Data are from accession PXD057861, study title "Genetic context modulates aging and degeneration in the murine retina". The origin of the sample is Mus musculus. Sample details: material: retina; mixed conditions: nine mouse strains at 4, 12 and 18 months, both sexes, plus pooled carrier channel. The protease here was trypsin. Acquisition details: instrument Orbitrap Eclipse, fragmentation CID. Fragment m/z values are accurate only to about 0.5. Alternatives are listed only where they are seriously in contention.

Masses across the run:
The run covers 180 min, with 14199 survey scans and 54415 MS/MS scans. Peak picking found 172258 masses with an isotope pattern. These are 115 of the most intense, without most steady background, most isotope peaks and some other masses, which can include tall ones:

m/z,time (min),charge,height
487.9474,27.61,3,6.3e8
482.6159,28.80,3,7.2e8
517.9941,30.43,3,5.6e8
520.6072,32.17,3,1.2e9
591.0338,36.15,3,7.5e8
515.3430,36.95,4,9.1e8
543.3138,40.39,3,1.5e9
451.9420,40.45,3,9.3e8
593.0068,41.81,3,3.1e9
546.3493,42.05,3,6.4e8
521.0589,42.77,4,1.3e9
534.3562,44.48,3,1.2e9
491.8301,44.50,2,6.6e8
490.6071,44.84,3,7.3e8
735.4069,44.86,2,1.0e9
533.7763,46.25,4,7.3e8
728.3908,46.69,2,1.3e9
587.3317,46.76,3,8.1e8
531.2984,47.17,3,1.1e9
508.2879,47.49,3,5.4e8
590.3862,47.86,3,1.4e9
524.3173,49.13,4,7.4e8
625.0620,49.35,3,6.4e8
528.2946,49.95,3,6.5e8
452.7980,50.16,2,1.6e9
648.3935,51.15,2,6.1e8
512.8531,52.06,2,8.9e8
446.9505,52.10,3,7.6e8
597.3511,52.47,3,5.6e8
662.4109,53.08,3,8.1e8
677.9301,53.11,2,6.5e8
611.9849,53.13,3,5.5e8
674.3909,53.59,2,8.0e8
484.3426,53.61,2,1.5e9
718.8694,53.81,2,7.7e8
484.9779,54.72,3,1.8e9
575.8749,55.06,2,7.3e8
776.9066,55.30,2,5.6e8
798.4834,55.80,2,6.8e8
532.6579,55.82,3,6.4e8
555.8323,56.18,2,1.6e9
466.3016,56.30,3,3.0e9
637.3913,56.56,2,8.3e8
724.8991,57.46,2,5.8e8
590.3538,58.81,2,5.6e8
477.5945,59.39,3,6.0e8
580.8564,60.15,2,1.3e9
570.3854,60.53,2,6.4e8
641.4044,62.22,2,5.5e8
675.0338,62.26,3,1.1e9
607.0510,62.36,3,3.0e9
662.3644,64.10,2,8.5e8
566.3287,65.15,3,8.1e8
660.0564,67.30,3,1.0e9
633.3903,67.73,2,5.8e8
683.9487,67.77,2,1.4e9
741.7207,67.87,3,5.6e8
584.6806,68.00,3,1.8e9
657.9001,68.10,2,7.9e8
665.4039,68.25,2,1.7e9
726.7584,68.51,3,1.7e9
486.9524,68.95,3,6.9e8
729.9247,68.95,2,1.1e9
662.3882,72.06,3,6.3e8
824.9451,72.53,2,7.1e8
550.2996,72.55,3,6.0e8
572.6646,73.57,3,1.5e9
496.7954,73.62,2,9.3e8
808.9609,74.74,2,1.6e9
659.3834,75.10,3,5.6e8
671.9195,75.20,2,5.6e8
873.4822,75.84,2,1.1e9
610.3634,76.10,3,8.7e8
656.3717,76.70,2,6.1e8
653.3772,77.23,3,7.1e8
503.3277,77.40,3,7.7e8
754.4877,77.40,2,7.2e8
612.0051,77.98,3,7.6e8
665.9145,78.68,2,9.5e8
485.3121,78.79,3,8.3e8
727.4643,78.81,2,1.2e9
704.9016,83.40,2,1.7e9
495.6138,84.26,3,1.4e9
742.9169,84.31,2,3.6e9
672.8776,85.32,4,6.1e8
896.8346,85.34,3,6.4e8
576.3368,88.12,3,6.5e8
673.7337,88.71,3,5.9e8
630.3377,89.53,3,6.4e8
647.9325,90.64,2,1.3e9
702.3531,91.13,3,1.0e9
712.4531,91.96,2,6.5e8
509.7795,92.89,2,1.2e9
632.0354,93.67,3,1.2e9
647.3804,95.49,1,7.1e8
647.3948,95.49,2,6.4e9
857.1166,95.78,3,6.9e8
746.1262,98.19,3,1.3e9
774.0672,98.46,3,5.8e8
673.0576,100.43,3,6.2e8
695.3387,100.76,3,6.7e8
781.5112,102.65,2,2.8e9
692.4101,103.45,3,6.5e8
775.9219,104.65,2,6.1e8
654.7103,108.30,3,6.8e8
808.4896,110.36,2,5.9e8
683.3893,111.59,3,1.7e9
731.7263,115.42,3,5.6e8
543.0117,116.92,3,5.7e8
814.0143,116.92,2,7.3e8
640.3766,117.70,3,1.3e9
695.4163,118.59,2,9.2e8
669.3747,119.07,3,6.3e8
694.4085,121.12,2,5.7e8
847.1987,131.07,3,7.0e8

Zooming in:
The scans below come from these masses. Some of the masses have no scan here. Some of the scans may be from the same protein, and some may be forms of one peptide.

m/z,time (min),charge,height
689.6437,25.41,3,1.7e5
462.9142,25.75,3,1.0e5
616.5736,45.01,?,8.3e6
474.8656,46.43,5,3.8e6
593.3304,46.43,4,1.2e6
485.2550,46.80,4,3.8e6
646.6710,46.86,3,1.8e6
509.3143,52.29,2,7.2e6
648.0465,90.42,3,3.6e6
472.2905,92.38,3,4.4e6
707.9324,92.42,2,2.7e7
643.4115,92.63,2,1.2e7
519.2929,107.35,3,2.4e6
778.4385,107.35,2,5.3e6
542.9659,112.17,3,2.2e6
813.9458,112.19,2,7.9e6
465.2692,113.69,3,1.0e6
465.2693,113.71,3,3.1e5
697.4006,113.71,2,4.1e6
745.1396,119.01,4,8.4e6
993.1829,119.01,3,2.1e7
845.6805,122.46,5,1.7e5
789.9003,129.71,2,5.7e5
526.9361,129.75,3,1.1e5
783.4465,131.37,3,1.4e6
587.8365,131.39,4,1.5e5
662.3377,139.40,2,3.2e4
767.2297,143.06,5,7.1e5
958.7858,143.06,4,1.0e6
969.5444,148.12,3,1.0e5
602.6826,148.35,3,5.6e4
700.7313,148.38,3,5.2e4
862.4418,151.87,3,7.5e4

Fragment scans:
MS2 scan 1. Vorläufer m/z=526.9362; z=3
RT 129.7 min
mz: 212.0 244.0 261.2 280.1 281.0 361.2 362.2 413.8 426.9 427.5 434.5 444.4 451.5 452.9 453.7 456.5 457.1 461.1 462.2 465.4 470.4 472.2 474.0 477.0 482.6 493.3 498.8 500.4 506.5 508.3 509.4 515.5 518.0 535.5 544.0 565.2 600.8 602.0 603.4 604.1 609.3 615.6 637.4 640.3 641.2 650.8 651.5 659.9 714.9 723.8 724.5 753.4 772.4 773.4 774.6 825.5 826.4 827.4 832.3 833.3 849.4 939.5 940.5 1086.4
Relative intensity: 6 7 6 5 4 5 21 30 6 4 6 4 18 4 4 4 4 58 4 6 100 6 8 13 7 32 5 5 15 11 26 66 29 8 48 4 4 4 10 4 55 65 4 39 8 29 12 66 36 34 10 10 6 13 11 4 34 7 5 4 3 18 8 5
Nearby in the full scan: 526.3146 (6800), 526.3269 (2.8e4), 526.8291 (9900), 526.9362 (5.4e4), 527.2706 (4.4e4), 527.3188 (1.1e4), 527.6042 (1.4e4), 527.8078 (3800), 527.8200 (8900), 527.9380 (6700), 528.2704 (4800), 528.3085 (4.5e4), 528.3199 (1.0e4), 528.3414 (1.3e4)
Proposed peptides:
#1 [TMTpro]-FYPNLFMTQN, probability 99%
Assignments:
y2 +QN 261.2
y3 +T 362.2
y4 +M 493.3
y5 +F 640.3
y6 +L 753.4
b2 +[TMTpro]-FY 615.6
b4 +PN 826.4
b5 +L 939.5
b5++ 470.4
b6++ +F 544.0
b7++ +M 609.3
b8++ +T 659.9
b9++ +Q 723.8
b8-H2O++ 650.8
b9-H2O++ 714.9
y5 iso1 641.2
b4 iso1 827.4
b5 iso1 940.5

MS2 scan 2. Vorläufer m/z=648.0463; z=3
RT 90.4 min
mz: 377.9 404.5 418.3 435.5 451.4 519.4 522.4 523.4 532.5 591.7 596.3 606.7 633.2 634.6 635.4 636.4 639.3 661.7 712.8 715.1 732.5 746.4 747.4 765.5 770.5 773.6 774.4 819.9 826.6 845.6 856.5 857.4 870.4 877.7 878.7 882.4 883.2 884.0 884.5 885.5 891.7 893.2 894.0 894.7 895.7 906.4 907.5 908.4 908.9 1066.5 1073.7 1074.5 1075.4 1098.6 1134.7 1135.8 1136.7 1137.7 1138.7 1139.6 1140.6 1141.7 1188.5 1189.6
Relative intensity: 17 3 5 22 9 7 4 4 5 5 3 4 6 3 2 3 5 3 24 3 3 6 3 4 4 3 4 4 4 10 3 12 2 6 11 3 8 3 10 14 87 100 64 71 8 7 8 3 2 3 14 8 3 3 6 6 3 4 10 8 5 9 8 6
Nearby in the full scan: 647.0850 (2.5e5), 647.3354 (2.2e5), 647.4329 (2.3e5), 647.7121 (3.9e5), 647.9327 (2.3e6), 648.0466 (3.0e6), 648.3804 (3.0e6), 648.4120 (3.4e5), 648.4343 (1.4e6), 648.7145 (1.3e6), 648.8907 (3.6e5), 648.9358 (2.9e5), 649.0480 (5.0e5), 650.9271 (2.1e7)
Proposed peptides:
#1 [TMTpro]-VDNLVLDDFK[TMTpro]R, probability 90%
Assignments:
y3++ +FK[TMTpro]R 377.9
y4++ +D 435.5
y9++ 712.8
b2 +[TMTpro]-VD 519.4
b3 +N 633.2
b4 +L 746.4
b5 +V 845.6
b7 +LD 1073.7
b10++ +DFK[TMTpro] 884.5
b4 iso1 747.4
b7 iso1 1074.5

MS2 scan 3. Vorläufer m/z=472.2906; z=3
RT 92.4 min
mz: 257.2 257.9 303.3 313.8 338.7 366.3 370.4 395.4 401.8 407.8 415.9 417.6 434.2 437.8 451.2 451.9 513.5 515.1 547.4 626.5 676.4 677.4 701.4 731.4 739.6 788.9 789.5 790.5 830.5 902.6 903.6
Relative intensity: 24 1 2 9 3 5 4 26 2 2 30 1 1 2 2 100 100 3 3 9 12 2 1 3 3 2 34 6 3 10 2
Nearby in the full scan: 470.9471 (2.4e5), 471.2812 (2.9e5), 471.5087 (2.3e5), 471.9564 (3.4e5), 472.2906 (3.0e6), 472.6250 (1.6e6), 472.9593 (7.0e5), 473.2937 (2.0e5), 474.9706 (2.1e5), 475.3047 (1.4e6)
Proposed peptides:
#1 [TMTpro]-EIEIIPLQR, probability 99%
Assignments:
y2 +QR 303.3
y4 +PL 513.5
y4++ 257.2
y5 +I 626.5
y5++ 313.8
y6 +I 739.6
y6++ 370.4
b2 +[TMTpro]-EI 547.4
b3 +E 676.4
b4 +I 789.5
b4++ 395.4
b5 +I 902.6
b5++ 451.9
b3 iso1 677.4
b4 iso1 790.5
b5 iso1 903.6

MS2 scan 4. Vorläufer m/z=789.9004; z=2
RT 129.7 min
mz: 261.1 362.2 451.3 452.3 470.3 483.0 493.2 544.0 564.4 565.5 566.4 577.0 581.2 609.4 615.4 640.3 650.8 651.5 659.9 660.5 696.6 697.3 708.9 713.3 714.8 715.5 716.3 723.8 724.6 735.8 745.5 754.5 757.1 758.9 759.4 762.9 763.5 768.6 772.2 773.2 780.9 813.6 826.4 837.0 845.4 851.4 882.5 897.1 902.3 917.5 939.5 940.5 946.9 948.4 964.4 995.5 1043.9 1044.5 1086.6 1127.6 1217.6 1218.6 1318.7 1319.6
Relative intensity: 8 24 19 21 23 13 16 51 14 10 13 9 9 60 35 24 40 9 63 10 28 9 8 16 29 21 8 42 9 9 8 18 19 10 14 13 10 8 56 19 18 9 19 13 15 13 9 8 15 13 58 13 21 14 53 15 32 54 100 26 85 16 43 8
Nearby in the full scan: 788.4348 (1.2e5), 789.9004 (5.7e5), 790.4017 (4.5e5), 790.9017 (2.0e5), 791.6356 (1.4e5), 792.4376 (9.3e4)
The same neutral mass as scan 1, at another charge and at about the same time. Recurring here: scan 1's b2, b4, b5, y2, y3, y4 and y5.
Proposed peptides:
#1 [TMTpro]-FYPNLFMTQN, probability 99%
Assignments:
y2 +QN 261.1
y3 +T 362.2
y4 +M 493.2
y5 +F 640.3
y8 +PNL 964.4
y9 +Y 1127.6
b1 +[TMTpro]-F 452.3
b2 +Y 615.4
b4 +PN 826.4
b5 +L 939.5
b6 +F 1086.6
b7 +M 1217.6
b8 +T 1318.7
p-H2O++ 780.9
b5 iso1 940.5
b7 iso1 1218.6
b8 iso1 1319.6

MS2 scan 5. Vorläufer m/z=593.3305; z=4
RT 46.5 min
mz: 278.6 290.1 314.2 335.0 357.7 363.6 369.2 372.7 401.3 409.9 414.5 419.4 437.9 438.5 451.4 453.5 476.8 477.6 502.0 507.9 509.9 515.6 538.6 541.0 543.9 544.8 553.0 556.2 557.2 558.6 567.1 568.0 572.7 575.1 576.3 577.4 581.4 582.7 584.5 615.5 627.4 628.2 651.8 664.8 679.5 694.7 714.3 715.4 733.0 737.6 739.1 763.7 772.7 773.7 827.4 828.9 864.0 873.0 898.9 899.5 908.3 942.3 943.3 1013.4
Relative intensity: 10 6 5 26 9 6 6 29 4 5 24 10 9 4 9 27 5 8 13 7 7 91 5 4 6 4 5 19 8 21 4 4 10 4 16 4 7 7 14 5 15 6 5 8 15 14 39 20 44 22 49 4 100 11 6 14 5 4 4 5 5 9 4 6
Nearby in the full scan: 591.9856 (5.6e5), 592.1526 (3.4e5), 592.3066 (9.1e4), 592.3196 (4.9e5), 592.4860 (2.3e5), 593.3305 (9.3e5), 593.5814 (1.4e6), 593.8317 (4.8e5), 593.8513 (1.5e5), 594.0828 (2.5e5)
Proposed peptides:
#1 [TMTpro]-K[TMTpro]HQLLEADISAHEDR, probability 99%
Assignments:
y2 +DR 290.1
y4 +HE 556.2
y5 +A 627.4
y6 +S 714.3
y6++ 357.7
y7 +I 827.4
y7++ 414.5
b1 +[TMTpro]-K[TMTpro] 737.6
b2++ +H 437.9
b3++ +Q 502.0
b4++ +L 558.6
b6++ +LE 679.5
b8++ +AD 772.7
b8+++ 515.6
b9++ +I 828.9
b11++ +SA 908.3
b13+++ +HE 694.7
b14+++ +D 733.0
y3-H2O 401.3
y11+++ or y3 419.4
y4 iso1 557.2
y5 iso1 628.2
y6 iso1 715.4

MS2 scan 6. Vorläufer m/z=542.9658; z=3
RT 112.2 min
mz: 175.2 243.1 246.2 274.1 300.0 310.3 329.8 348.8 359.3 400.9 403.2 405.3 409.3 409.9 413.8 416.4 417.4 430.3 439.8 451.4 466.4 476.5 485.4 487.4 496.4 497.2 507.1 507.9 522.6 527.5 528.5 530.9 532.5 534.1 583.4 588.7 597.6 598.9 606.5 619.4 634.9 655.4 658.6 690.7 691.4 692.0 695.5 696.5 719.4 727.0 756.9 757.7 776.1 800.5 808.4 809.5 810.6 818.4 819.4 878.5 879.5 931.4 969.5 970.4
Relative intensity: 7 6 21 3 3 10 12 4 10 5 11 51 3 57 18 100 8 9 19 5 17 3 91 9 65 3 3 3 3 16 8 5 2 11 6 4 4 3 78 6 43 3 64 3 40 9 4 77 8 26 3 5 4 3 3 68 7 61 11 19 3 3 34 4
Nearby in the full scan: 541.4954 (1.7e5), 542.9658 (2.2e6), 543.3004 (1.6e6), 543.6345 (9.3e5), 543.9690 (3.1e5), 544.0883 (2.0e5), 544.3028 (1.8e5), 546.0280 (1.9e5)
Proposed peptides:
#1 [TMTpro]-YDLLC[Carbamidomethyl]LEGLAR, probability 99%
Assignments:
y1 +R 175.2
y2 +A 246.2
y3 +L 359.3
y4 +G 416.4
y6 +LE 658.6
y6++ 329.8
y7 +C[Carbamidomethyl] 818.4
y7++ 409.9
y8 +L 931.4
y8++ 466.4
b2 +[TMTpro]-YD 583.4
b3 +L 696.5
b4 +L 809.5
b5 +C[Carbamidomethyl] 969.5
b5++ 485.4
b7++ +LE 606.5
b8++ +G 634.9
b9++ +L 691.4
b10++ +A 727.0
y4 iso1 417.4
b4 iso1 810.6
y7 iso1 819.4
b5 iso1 970.4

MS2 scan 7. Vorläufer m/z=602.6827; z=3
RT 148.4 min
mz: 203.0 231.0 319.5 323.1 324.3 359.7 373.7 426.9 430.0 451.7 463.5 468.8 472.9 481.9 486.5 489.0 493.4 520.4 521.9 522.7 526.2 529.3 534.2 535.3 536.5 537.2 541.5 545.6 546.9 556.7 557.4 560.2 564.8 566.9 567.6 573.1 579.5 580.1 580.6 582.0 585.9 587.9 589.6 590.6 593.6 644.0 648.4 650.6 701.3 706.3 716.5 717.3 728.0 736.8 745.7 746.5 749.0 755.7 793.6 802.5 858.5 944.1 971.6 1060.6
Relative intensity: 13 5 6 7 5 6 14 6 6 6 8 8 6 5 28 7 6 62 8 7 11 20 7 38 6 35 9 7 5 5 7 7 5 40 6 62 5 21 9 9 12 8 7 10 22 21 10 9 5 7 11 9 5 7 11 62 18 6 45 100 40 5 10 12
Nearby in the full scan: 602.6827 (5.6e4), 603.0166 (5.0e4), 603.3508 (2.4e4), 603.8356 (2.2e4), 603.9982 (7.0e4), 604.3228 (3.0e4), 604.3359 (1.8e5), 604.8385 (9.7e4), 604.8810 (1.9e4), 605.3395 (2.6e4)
Proposed peptides:
#1 [TMTpro]-QVDVPTLTGAFGILA, probability 99%
Assignments:
y2 +LA 203.0
y5 +FGI 520.4
y7 +GA 648.4
y11 1060.6
b4 746.5
b7++ +PTL 529.3
b8++ +T 580.1
b10++ +GA 644.0
b12++ +FG 745.7
b13++ +I 802.5
b13-H2O++ 793.6

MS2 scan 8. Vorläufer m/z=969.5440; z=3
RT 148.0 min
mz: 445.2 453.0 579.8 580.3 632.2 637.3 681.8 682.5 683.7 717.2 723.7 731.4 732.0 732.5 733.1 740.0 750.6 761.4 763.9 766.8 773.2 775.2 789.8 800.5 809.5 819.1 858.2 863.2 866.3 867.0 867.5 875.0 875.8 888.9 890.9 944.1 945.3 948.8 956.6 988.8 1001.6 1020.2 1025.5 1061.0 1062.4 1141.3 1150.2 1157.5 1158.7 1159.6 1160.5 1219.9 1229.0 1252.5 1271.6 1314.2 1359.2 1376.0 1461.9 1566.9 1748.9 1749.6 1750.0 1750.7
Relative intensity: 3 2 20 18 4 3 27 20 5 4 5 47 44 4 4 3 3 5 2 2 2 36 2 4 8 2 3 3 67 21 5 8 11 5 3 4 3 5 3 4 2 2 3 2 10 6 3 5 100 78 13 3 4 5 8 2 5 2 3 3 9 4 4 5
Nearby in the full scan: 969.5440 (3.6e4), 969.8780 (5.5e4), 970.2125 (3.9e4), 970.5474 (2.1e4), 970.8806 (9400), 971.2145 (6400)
Proposed peptides:
#1 [TMTpro]-GEDAVIVC[Carbamidomethyl]DVVSSLPPTIIWK[TMTpro], probability 90%
Assignments:
y2 +WK[TMTpro] 637.3
y3 +I 750.6
y7 1158.7
y7++ 579.8
y8 +L 1271.6
y10++ +SS 723.7
y11++ +V 773.2
b10++ 681.8
b11++ +V 731.4
b12++ +S 775.2
b14 +SL 1748.9
b14++ 875.0
b13-H2O++ 809.5
b14-H2O++ 866.3
y7 iso1 1159.6

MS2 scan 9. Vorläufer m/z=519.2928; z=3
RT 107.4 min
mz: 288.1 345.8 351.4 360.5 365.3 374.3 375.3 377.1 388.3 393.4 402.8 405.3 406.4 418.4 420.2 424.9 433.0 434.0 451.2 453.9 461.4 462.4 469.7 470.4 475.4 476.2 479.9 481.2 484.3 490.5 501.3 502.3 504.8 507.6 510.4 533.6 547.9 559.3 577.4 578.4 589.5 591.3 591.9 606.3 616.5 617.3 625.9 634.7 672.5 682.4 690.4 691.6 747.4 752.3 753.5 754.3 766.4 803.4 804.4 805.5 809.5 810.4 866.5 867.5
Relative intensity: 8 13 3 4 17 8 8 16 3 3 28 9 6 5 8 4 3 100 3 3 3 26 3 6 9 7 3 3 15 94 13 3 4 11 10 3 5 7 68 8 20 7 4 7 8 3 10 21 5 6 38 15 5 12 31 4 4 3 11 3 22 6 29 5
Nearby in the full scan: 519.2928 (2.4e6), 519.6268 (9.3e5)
Proposed peptides:
#1 [TMTpro]-SVDFLLDSSLR, probability 99%
Assignments:
y2 +LR 288.1
y4 +SS 462.4
y5 +D 577.4
y6 +L 690.4
y6++ 345.8
y7 +L 803.4
b3 +[TMTpro]-SVD 606.3
b4 +F 753.5
b5 +L 866.5
b5++ 434.0
b6++ +L 490.5
b9-H2O++ 625.9
b4 iso1 754.3
b5 iso1 867.5

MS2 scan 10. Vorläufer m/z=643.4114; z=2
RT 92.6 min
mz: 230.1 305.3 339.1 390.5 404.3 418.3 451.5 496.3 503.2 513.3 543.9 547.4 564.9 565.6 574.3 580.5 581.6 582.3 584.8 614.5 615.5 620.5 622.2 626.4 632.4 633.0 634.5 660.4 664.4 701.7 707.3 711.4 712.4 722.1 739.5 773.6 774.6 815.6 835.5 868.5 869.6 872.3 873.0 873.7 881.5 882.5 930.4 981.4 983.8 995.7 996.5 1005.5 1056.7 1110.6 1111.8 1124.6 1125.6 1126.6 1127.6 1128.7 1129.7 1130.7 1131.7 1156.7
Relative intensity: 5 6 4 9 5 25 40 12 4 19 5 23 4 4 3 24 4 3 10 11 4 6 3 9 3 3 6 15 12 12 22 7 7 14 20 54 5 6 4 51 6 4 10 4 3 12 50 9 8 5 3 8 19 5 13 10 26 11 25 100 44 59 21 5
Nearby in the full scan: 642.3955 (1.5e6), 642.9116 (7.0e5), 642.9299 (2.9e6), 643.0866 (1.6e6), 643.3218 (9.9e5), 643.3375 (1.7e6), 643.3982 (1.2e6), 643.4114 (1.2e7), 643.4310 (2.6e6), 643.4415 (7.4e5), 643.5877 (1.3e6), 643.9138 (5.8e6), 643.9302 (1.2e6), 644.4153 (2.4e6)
Compared with scan 3, this peptide measures about 129.04 Da lighter. The peaks in common include scan 3's y4, y5 and y6. Moved by the same mass: that scan's b2 to 418.3 (b1 here), b3 to 547.4 (b2 here), b4 to 660.4 (b3 here), b5 to 773.6 (b4 here).
Proposed peptides:
#1 [TMTpro]-IEIIPLQR, probability 99%
Assignments:
y4 513.3
y5 +I 626.4
y6 +I 739.5
y7 +E 868.5
b1 +[TMTpro]-I 418.3
b2 +E 547.4
b3 +I 660.4
b4 +I 773.6
b6 +PL 983.8
b7 +Q 1111.8
y4-NH3 496.3
a3 632.4
p-H2O++ 634.5
b4 iso1 774.6
y7 iso1 869.6

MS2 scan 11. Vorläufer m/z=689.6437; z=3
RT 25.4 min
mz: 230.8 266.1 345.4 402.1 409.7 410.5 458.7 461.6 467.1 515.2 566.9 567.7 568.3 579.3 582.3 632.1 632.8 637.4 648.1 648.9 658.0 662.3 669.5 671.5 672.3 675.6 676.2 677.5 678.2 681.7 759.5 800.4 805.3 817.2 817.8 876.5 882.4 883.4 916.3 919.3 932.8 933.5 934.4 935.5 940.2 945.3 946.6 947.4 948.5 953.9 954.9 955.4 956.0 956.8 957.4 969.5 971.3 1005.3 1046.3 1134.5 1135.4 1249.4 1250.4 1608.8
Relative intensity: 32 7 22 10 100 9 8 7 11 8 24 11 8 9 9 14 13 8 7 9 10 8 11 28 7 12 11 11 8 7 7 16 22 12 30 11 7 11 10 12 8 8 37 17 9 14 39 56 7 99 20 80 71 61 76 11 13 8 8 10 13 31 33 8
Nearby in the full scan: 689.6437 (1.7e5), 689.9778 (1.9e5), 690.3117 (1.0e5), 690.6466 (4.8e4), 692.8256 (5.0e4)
Proposed peptides:
#1 [TMTpro]-EGGGAEEAEDEGGDRER, probability 99%
Assignments:
y3++ +RER 230.8
y6++ +GGD 345.4
y7++ +E 409.7
y8 +D 933.5
y8++ 467.1
y16++ 817.8
b5 676.2
b6 +E 805.3
b7 +E 934.4
b8 +A 1005.3
b9 +E 1134.5
b9++ 568.3
b10 +D 1249.4
b15++ 882.4
b16++ +E 947.4
y7-H2O 800.4
y11++ or y5 632.1
b7-H2O or y8-NH3 916.3
b7 iso1 935.5

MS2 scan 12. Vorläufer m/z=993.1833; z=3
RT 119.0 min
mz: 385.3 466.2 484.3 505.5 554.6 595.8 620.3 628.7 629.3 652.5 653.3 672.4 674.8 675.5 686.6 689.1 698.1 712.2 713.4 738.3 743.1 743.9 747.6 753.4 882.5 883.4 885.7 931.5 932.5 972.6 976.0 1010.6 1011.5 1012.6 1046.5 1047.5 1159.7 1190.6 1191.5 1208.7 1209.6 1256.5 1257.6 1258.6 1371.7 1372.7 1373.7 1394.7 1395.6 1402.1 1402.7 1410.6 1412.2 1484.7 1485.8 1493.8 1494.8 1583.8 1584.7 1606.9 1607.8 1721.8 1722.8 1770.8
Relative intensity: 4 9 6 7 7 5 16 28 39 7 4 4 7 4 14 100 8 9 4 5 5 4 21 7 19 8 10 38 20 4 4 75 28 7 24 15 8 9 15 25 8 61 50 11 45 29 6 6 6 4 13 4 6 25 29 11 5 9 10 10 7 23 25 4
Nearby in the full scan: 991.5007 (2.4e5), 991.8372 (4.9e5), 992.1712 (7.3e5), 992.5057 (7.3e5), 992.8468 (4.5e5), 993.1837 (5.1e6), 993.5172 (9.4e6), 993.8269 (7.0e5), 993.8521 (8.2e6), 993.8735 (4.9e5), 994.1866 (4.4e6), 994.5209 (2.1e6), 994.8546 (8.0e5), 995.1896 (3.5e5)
Proposed peptides:
#1 [TMTpro]-TVFTEQPTWVIDPIDGTTNFVHR, probability 99%
Assignments:
y5 672.4
y8 +GTT 931.5
y8++ 466.2
y9 +D 1046.5
y10 +I 1159.7
y11 +P 1256.5
y11++ 629.3
y12 +D 1371.7
y12++ 686.6
y13 +I 1484.7
y13++ 743.1
y14 +V 1583.8
y15++ +W 885.7
b3 +[TMTpro]-TVF 652.5
b4 +T 753.4
b5 +E 882.5
b6 +Q 1010.6
b8 +PT 1208.7
b9 +W 1394.7
b9++ 698.1
b10 +V 1493.8
b10++ 747.6
b11 +I 1606.9
b12 +D 1721.8
b8-H2O 1190.6
b8-NH3 1191.5
b5 iso1 883.4
y8 iso1 932.5
b6 iso1 1011.5
y9 iso1 1047.5
b8 iso1 1209.6
y11 iso1 1257.6
y12 iso1 1372.7
b9 iso1 1395.6
y13 iso1 1485.8
b10 iso1 1494.8
y14 iso1 1584.7
b11 iso1 1607.8
b12 iso1 1722.8

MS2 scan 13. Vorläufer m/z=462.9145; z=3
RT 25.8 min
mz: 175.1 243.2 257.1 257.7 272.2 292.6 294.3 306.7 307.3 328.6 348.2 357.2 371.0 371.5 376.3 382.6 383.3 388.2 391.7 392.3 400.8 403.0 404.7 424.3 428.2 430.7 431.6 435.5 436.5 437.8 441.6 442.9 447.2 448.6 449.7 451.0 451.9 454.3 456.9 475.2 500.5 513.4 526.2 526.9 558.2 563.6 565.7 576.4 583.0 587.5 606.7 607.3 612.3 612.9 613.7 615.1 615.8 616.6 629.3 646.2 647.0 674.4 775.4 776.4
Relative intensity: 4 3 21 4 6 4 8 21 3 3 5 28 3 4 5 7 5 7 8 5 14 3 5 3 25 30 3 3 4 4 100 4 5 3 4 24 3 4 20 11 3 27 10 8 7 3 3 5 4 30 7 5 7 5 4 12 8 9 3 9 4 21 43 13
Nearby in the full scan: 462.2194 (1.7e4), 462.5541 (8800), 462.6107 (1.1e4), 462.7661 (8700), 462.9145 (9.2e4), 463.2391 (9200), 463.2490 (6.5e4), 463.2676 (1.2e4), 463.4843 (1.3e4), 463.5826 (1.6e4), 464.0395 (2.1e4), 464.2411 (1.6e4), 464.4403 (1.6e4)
Proposed peptides:
#1 [TMTpro]-AHVTSPEADR, probability 98%
Assignments:
y1 +R 175.1
y5 587.5
y6 +S 674.4
y7 +T 775.4
y8++ +V 437.8
b1 +[TMTpro]-A 376.3
b2 +H 513.4
b2++ 257.1
b3 +V 612.3
b3++ 306.7
b4++ +T 357.2
b5++ +S 400.8
b5-H2O++ 391.7
y7 iso1 776.4

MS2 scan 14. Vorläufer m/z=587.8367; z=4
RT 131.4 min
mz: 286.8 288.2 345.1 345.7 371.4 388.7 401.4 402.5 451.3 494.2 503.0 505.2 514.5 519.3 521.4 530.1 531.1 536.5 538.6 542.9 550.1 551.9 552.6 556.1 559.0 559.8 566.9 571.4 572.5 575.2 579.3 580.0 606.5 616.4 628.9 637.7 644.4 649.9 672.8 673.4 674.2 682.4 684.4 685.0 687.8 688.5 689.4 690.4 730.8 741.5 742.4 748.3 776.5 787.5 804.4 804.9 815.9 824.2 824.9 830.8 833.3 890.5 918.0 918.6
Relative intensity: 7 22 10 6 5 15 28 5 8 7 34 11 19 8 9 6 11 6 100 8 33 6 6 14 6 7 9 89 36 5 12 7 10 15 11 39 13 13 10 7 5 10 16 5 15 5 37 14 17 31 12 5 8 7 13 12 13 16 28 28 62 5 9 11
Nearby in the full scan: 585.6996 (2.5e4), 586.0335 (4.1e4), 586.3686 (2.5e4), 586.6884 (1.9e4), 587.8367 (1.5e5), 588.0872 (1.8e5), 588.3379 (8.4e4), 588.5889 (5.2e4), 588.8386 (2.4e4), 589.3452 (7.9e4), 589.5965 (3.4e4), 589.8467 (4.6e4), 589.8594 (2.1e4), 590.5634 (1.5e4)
Proposed peptides:
#1 [TMTpro]-LTAVSNNAGVDNFGLGLLLR, probability 99%
Assignments:
y2 +LR 288.2
y3 +L 401.4
y4 +L 514.5
y5 +G 571.4
y6 +L 684.4
y7 +G 741.5
y7++ 371.4
y12++ 637.7
y13++ +A 672.8
y16++ +SNN 830.8
b2 +[TMTpro]-LT 519.3
b4 +AV 689.4
b5 +S 776.5
b6 +N 890.5
b7++ +N 503.0
b10++ +AGV 616.4
b13++ +DNF 804.4
b14++ +G 833.3
b16++ +LG 918.0
y3 iso1 402.5
y5 iso1 572.5
b4 iso1 690.4
y7 iso1 742.4

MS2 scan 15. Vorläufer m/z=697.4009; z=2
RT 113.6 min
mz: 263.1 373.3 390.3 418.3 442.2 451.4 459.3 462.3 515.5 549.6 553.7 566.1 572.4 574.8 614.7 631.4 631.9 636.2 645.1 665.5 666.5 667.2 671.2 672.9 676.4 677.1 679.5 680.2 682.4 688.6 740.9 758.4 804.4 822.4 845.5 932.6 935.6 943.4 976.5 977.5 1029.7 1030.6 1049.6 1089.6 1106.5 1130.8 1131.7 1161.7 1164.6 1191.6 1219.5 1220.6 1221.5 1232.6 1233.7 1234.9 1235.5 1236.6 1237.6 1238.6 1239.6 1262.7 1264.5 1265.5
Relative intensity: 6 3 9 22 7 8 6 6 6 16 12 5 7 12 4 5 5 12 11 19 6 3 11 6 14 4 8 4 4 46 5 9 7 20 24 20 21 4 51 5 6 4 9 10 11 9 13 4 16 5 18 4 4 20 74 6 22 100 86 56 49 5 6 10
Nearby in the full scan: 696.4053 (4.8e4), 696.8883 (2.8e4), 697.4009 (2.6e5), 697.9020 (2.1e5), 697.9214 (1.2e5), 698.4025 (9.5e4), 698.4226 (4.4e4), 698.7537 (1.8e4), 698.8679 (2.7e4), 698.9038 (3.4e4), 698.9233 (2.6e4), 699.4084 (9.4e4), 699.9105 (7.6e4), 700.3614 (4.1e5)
Proposed peptides:
#1 [TMTpro]-LMSWINGIR, probability 99%
Assignments:
y4 459.3
y5 +I 572.4
y6 +W 758.4
y7 +S 845.5
y8 +M 976.5
b1 +[TMTpro]-L 418.3
b3 +MS 636.2
b4 +W 822.4
b5 +I 935.6
b6 +N 1049.6
b7 +G 1106.5
y4-NH3 442.2
b4-H2O 804.4
b7-NH3 1089.6
a1 390.3
a8 1191.6
p-H2O++ 688.6
y8 iso1 977.5

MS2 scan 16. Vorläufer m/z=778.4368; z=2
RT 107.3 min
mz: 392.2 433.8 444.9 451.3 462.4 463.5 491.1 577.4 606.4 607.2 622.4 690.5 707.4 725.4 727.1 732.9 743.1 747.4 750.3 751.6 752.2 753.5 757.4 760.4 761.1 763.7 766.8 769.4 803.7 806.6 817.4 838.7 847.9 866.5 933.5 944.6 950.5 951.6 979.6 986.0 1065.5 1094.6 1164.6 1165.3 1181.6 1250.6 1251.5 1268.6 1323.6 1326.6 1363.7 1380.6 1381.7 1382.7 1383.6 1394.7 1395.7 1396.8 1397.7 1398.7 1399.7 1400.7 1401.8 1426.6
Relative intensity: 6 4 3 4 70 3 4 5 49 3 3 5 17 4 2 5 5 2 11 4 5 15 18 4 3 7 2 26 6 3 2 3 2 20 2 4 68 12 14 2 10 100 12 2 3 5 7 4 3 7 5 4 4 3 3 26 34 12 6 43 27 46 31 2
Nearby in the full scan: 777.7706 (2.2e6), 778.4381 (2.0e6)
Same neutral mass as scan 9, at another charge and at about the same time. Recurring here: scan 9's b3, b4, b5, y4, y5 and y6.
Proposed peptides:
#1 [TMTpro]-SVDFLLDSSLR, probability 99%
Assignments:
y4 462.4
y5 +D 577.4
y6 +L 690.5
y8 +FL 950.5
y9 +D 1065.5
y10 +V 1164.6
b1 +[TMTpro]-S 392.2
b3 +VD 606.4
b4 +F 753.5
b5 +L 866.5
b6 +L 979.6
b7 +D 1094.6
b8 +S 1181.6
b9 +S 1268.6
b10 +L 1381.7
y8-NH3 933.5
b9-H2O 1250.6
b10-H2O 1363.7
a4 725.4
p-H2O++ 769.4
y4 iso1 463.5
b3 iso1 607.2
y8 iso1 951.6
b10 iso1 1382.7

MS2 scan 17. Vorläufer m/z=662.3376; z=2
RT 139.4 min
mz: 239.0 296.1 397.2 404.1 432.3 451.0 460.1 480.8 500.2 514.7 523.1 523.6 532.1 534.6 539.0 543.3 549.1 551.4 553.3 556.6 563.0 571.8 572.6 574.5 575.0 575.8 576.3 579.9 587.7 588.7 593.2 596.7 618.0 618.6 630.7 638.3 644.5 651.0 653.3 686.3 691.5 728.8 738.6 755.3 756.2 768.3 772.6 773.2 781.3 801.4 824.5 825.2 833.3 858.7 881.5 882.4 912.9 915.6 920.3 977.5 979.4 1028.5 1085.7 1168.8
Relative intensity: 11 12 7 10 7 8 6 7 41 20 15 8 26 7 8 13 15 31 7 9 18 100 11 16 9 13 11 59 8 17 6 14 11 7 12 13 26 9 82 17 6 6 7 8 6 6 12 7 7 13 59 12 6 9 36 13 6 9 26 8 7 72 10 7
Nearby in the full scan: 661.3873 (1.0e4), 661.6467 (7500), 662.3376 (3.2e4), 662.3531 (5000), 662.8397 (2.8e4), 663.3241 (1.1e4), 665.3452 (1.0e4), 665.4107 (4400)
Proposed peptides:
#1 [TMTpro]-VFSWGFGGY, probability 99%
Assignments:
y2 +GY 239.0
y3 +G 296.1
y5 +GF 500.2
y6 +W 686.3
y7 +S 773.2
y8 +F 920.3
b1 +[TMTpro]-V 404.1
b2 +F 551.4
b3 +S 638.3
b4 +W 824.5
b5 +G 881.5
b6 +F 1028.5
b7 +G 1085.7
y7-H2O 755.3
p-H2O++ 653.3
b5 iso1 882.4

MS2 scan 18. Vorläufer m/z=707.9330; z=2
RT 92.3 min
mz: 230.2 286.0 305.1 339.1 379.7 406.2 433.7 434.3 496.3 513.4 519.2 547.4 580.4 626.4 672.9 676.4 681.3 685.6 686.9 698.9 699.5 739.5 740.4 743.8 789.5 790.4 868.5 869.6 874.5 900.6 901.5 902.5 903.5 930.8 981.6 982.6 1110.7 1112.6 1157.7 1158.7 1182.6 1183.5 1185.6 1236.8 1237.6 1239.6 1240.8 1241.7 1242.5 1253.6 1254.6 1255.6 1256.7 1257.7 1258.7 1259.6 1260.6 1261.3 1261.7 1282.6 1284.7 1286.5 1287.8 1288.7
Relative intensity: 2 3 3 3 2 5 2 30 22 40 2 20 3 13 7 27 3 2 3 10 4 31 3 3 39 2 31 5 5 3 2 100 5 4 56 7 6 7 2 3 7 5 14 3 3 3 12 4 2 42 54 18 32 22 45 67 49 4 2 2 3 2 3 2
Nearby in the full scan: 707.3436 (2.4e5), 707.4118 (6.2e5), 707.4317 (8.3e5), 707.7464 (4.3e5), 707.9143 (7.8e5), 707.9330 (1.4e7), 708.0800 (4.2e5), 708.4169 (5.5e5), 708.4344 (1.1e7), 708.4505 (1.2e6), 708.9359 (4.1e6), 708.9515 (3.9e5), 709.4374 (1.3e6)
The same neutral mass as scan 3, at another charge and at about the same time. Recurring here: that scan's b2, b3, b4, b5, y4, y5 and y6.
Proposed peptides:
#1 [TMTpro]-EIEIIPLQR, probability 99%
Assignments:
y4 513.4
y5 +I 626.4
y6 +I 739.5
y7 +E 868.5
y8 +I 981.6
b1 +[TMTpro]-E 434.3
b2 +I 547.4
b3 +E 676.4
b4 +I 789.5
b5 +I 902.5
b7 +PL 1112.6
b8 +Q 1240.8
y4-NH3 496.3
a5 874.5
p-H2O++ 698.9
y6 iso1 740.4
b4 iso1 790.4
y7 iso1 869.6
b5 iso1 903.5
y8 iso1 982.6
b8 iso1 1241.7

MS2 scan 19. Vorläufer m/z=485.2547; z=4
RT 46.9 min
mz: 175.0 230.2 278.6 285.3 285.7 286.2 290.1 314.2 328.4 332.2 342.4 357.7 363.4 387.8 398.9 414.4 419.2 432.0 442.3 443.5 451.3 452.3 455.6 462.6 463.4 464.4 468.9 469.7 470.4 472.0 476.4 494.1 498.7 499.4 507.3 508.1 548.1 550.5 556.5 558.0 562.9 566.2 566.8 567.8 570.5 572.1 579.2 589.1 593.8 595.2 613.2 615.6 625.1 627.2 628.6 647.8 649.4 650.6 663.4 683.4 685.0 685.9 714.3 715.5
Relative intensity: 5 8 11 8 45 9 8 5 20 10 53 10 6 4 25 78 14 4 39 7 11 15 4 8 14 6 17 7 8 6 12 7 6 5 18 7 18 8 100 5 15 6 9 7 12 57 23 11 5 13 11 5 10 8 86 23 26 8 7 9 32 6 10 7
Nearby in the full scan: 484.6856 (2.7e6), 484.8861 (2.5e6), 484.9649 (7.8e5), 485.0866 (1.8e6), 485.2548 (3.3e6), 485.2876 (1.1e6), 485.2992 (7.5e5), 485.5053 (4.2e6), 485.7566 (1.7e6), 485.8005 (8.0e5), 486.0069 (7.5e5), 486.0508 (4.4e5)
Relative to scan 5, the neutral mass is about 432.30 Da lighter. Recurring here: that scan's y2, y5 and y6. Moved by the same mass, divided by the ion's charge: scan 5's b3++ to 285.7 (b2++ here), b4++ to 342.4 (b3++ here), b9++ to 613.2 (b8++ here).
Proposed peptides:
#1 [TMTpro]-HQLLEADISAHEDR, probability 99%
Assignments:
y2 +DR 290.1
y3 +E 419.2
y5 +AH 627.2
y6 +S 714.3
y8++ +DI 472.0
y9++ +A 507.3
y10++ +E 572.1
y11++ +L 628.6
y12++ +L 685.0
b1 +[TMTpro]-H 442.3
b2 +Q 570.5
b2++ 285.7
b3++ +L 342.4
b4++ +L 398.9
b8++ 613.2
y7++ or a1 414.4
b7++ or y4 556.5
b1 iso1 443.5

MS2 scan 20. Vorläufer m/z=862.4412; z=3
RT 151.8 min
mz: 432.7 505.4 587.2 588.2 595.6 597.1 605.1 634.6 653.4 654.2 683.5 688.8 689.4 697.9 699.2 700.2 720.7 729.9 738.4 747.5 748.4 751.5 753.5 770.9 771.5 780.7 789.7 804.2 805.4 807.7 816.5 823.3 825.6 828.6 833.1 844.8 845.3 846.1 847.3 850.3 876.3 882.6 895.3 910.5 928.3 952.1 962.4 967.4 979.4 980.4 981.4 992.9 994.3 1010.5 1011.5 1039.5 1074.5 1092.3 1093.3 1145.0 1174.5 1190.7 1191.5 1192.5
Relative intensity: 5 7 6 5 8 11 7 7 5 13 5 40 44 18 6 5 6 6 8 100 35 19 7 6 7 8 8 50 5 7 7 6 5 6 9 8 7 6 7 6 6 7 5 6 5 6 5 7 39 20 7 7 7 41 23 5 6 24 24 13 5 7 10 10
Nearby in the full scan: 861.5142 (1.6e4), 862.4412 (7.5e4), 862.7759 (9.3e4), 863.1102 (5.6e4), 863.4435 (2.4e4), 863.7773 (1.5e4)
Compared with scan 12, the neutral mass is about 392.23 Da lighter. Shared peaks include scan 12's b4, b6, b9++ and b10++. Shifted by that mass: scan 12's y9 to 654.2 (y6 here), y12 to 979.4 (y9 here), y13 to 1092.3 (y10 here), y14 to 1191.5 (y11 here).
Proposed peptides:
#1 [TMTpro]-TVFTEQPTWVIDPIDGTTNF, probability 90%
Assignments:
y6 654.2
y9 +DPI 979.4
y10 +I 1092.3
y11 +V 1191.5
b4 753.5
b6 +EQ 1010.5
b9++ +PTW 697.9
b10++ +V 747.5
b11++ +I 804.2
y8-NH3 847.3
y10-H2O 1074.5
b18-H2O++ or b18-NH3++ 1145.0
y9 iso1 980.4
b6 iso1 1011.5

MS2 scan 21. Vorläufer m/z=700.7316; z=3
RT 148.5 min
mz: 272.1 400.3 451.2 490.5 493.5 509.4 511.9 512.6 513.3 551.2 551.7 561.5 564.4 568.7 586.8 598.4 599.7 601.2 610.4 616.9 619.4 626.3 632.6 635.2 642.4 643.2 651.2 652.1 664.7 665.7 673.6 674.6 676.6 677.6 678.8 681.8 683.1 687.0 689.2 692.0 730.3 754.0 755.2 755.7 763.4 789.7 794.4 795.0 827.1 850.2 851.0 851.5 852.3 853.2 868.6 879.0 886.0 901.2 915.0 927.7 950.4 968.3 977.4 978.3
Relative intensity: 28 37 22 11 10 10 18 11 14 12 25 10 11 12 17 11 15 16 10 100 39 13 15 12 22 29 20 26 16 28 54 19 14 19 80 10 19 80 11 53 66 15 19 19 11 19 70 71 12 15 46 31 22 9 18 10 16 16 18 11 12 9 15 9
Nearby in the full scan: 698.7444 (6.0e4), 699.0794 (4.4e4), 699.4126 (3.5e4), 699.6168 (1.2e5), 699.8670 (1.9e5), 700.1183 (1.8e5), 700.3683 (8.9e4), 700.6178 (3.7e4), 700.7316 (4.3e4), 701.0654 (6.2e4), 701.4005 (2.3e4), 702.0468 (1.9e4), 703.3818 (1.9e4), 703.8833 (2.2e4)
Proposed peptides:
#1 [TMTpro]-LQEALQNMLLELQPR, probability 90%
Assignments:
y2 +PR 272.1
y3 +Q 400.3
y4 +L 513.3
y5 +E 642.4
y6 +L 755.2
y7 +L 868.6
b8++ 616.9
b9++ +L 673.6
b10++ +L 730.3
b11++ +E 794.4
b12++ +L 851.0
b13++ +Q 915.0

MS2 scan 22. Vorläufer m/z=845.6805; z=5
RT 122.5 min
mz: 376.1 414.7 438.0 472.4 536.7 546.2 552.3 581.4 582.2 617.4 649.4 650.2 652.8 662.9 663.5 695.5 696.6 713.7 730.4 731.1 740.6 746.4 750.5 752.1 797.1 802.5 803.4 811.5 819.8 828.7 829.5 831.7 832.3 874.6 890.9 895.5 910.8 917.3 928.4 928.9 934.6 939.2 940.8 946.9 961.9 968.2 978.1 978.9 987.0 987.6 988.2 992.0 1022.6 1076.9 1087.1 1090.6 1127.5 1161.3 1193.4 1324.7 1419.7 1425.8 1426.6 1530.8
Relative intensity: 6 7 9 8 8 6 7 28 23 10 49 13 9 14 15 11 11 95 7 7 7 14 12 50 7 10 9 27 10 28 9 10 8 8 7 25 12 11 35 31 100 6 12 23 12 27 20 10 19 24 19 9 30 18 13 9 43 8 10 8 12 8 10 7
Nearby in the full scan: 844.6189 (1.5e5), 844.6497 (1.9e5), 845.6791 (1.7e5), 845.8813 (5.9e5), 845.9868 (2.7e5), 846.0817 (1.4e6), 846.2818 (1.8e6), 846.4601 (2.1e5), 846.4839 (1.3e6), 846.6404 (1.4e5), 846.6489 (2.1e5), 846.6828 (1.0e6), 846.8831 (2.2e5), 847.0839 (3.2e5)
Proposed peptides:
#1 [TMTpro]-GLISPMMARLAAAALK[TMTpro]PSATFDPGSGQQPTPTK[TMTpro] selected as M+1, probability 25%
Assignments:
y2 +TK[TMTpro] 552.3
y3 +P 649.4
y4 +T 750.5
y4++ 376.1
y10++ 652.8
y13++ +FDP 832.3
y16++ +SAT 961.9
y23++ 1425.8
b18+++ 797.1
y3 iso1 650.2

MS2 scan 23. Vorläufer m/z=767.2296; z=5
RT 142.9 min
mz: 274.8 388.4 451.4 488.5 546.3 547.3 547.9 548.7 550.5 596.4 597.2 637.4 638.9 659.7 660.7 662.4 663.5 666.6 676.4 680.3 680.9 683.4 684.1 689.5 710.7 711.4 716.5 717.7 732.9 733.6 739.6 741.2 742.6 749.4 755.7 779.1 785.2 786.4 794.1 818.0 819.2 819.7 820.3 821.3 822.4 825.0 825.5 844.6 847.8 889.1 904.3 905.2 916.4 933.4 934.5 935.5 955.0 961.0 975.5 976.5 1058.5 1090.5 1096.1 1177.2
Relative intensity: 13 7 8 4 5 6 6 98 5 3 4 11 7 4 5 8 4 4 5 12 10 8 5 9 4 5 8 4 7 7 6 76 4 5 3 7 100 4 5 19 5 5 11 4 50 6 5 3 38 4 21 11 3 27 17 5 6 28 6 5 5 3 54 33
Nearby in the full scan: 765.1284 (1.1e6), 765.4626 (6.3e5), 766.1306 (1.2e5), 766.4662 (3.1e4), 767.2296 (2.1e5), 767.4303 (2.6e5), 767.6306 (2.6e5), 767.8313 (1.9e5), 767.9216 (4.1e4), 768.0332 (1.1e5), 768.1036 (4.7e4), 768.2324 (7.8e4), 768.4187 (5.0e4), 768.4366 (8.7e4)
Proposed peptides:
#1 [TMTpro]-EEVVTIDTWMQGLLK[TMTpro]PTC[Carbamidomethyl]LYGQLPK[TMTpro], probability 90%
Assignments:
y1 +K[TMTpro] 451.4
y2 +P 548.7
y2++ 274.8
y10++ 741.2
b3 +[TMTpro]-EEV 662.4
b6 +VTI 975.5
b9++ +DTW 689.5
b12++ +MQG 847.8
b13++ +L 904.3
b14++ +L 961.0
b5-H2O 844.6
b3 iso1 663.5
b6 iso1 976.5

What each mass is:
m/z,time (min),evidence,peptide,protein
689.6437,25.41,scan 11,[TMTpro]-EGGGAEEAEDEGGDRER,Akap17a
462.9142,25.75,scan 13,[TMTpro]-AHVTSPEADR,Syne2
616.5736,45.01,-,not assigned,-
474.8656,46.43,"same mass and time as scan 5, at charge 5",[TMTpro]-K[TMTpro]HQLLEADISAHEDR,Sptan1
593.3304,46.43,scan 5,[TMTpro]-K[TMTpro]HQLLEADISAHEDR,Sptan1
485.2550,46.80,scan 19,[TMTpro]-HQLLEADISAHEDR,Sptan1
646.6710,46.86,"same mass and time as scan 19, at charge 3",[TMTpro]-HQLLEADISAHEDR,Sptan1
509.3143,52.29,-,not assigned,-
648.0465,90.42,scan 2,[TMTpro]-VDNLVLDDFK[TMTpro]R,Casz1
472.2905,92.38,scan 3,[TMTpro]-EIEIIPLQR,Impa1
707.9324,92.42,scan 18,[TMTpro]-EIEIIPLQR,Impa1
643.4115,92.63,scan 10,[TMTpro]-IEIIPLQR,Impa1
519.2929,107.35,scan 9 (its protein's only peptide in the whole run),[TMTpro]-SVDFLLDSSLR,Mtfp1 (rests on one peptide)
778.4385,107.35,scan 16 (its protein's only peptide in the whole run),[TMTpro]-SVDFLLDSSLR,Mtfp1 (rests on one peptide)
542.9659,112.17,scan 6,[TMTpro]-YDLLC[Carbamidomethyl]LEGLAR,Farsb
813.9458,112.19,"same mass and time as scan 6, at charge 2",[TMTpro]-YDLLC[Carbamidomethyl]LEGLAR,Farsb
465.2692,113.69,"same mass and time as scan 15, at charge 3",[TMTpro]-LMSWINGIR,Sptan1
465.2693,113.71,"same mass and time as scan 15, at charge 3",[TMTpro]-LMSWINGIR,Sptan1
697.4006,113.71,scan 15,[TMTpro]-LMSWINGIR,Sptan1
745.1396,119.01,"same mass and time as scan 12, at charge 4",[TMTpro]-TVFTEQPTWVIDPIDGTTNFVHR,a variant or close relative of Impa1
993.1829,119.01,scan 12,[TMTpro]-TVFTEQPTWVIDPIDGTTNFVHR,a variant or close relative of Impa1
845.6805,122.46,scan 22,[TMTpro]-GLISPMMARLAAAALK[TMTpro]PSATFDPGSGQQPTPTK[TMTpro] selected as M+1 (only a guess),"Casz1, if the peptide is right"
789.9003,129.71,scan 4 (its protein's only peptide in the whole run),[TMTpro]-FYPNLFMTQN,Vps36 (rests on one peptide)
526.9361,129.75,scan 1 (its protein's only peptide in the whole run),[TMTpro]-FYPNLFMTQN,Vps36 (rests on one peptide)
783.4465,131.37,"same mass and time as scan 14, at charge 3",[TMTpro]-LTAVSNNAGVDNFGLGLLLR,Oxct1
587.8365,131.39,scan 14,[TMTpro]-LTAVSNNAGVDNFGLGLLLR,Oxct1
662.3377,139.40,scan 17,[TMTpro]-VFSWGFGGY,Rcc2
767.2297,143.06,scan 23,[TMTpro]-EEVVTIDTWMQGLLK[TMTpro]PTC[Carbamidomethyl]LYGQLPK[TMTpro],Gstp1 (or a close relative)
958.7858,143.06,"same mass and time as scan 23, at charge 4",[TMTpro]-EEVVTIDTWMQGLLK[TMTpro]PTC[Carbamidomethyl]LYGQLPK[TMTpro],Gstp1 (or a close relative)
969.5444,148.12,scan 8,[TMTpro]-GEDAVIVC[Carbamidomethyl]DVVSSLPPTIIWK[TMTpro],Ncam1
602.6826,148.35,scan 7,[TMTpro]-QVDVPTLTGAFGILA,Atp5f1d
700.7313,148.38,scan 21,[TMTpro]-LQEALQNMLLELQPR,Syne2
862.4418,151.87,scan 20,[TMTpro]-TVFTEQPTWVIDPIDGTTNF,a variant or close relative of Impa1

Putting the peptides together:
- Scans 3, 10, 12, 18 and 20: 4 peptides of Inositol monophosphatase 1 (Impa1, O55023) or of its close relatives.
- Scans 5, 15 and 19: 3 peptides of Spectrin alpha chain, non-erythrocytic 1 (Sptan1, P16546). These scans cover residues 1351-1359 and 1699-1713 of its 2472 residues.
- Scans 13 and 21: 2 peptides of Nesprin-2 (Syne2, Q6ZWQ0). These scans cover residues 3124-3138 and 6672-6681 of its 6874 residues.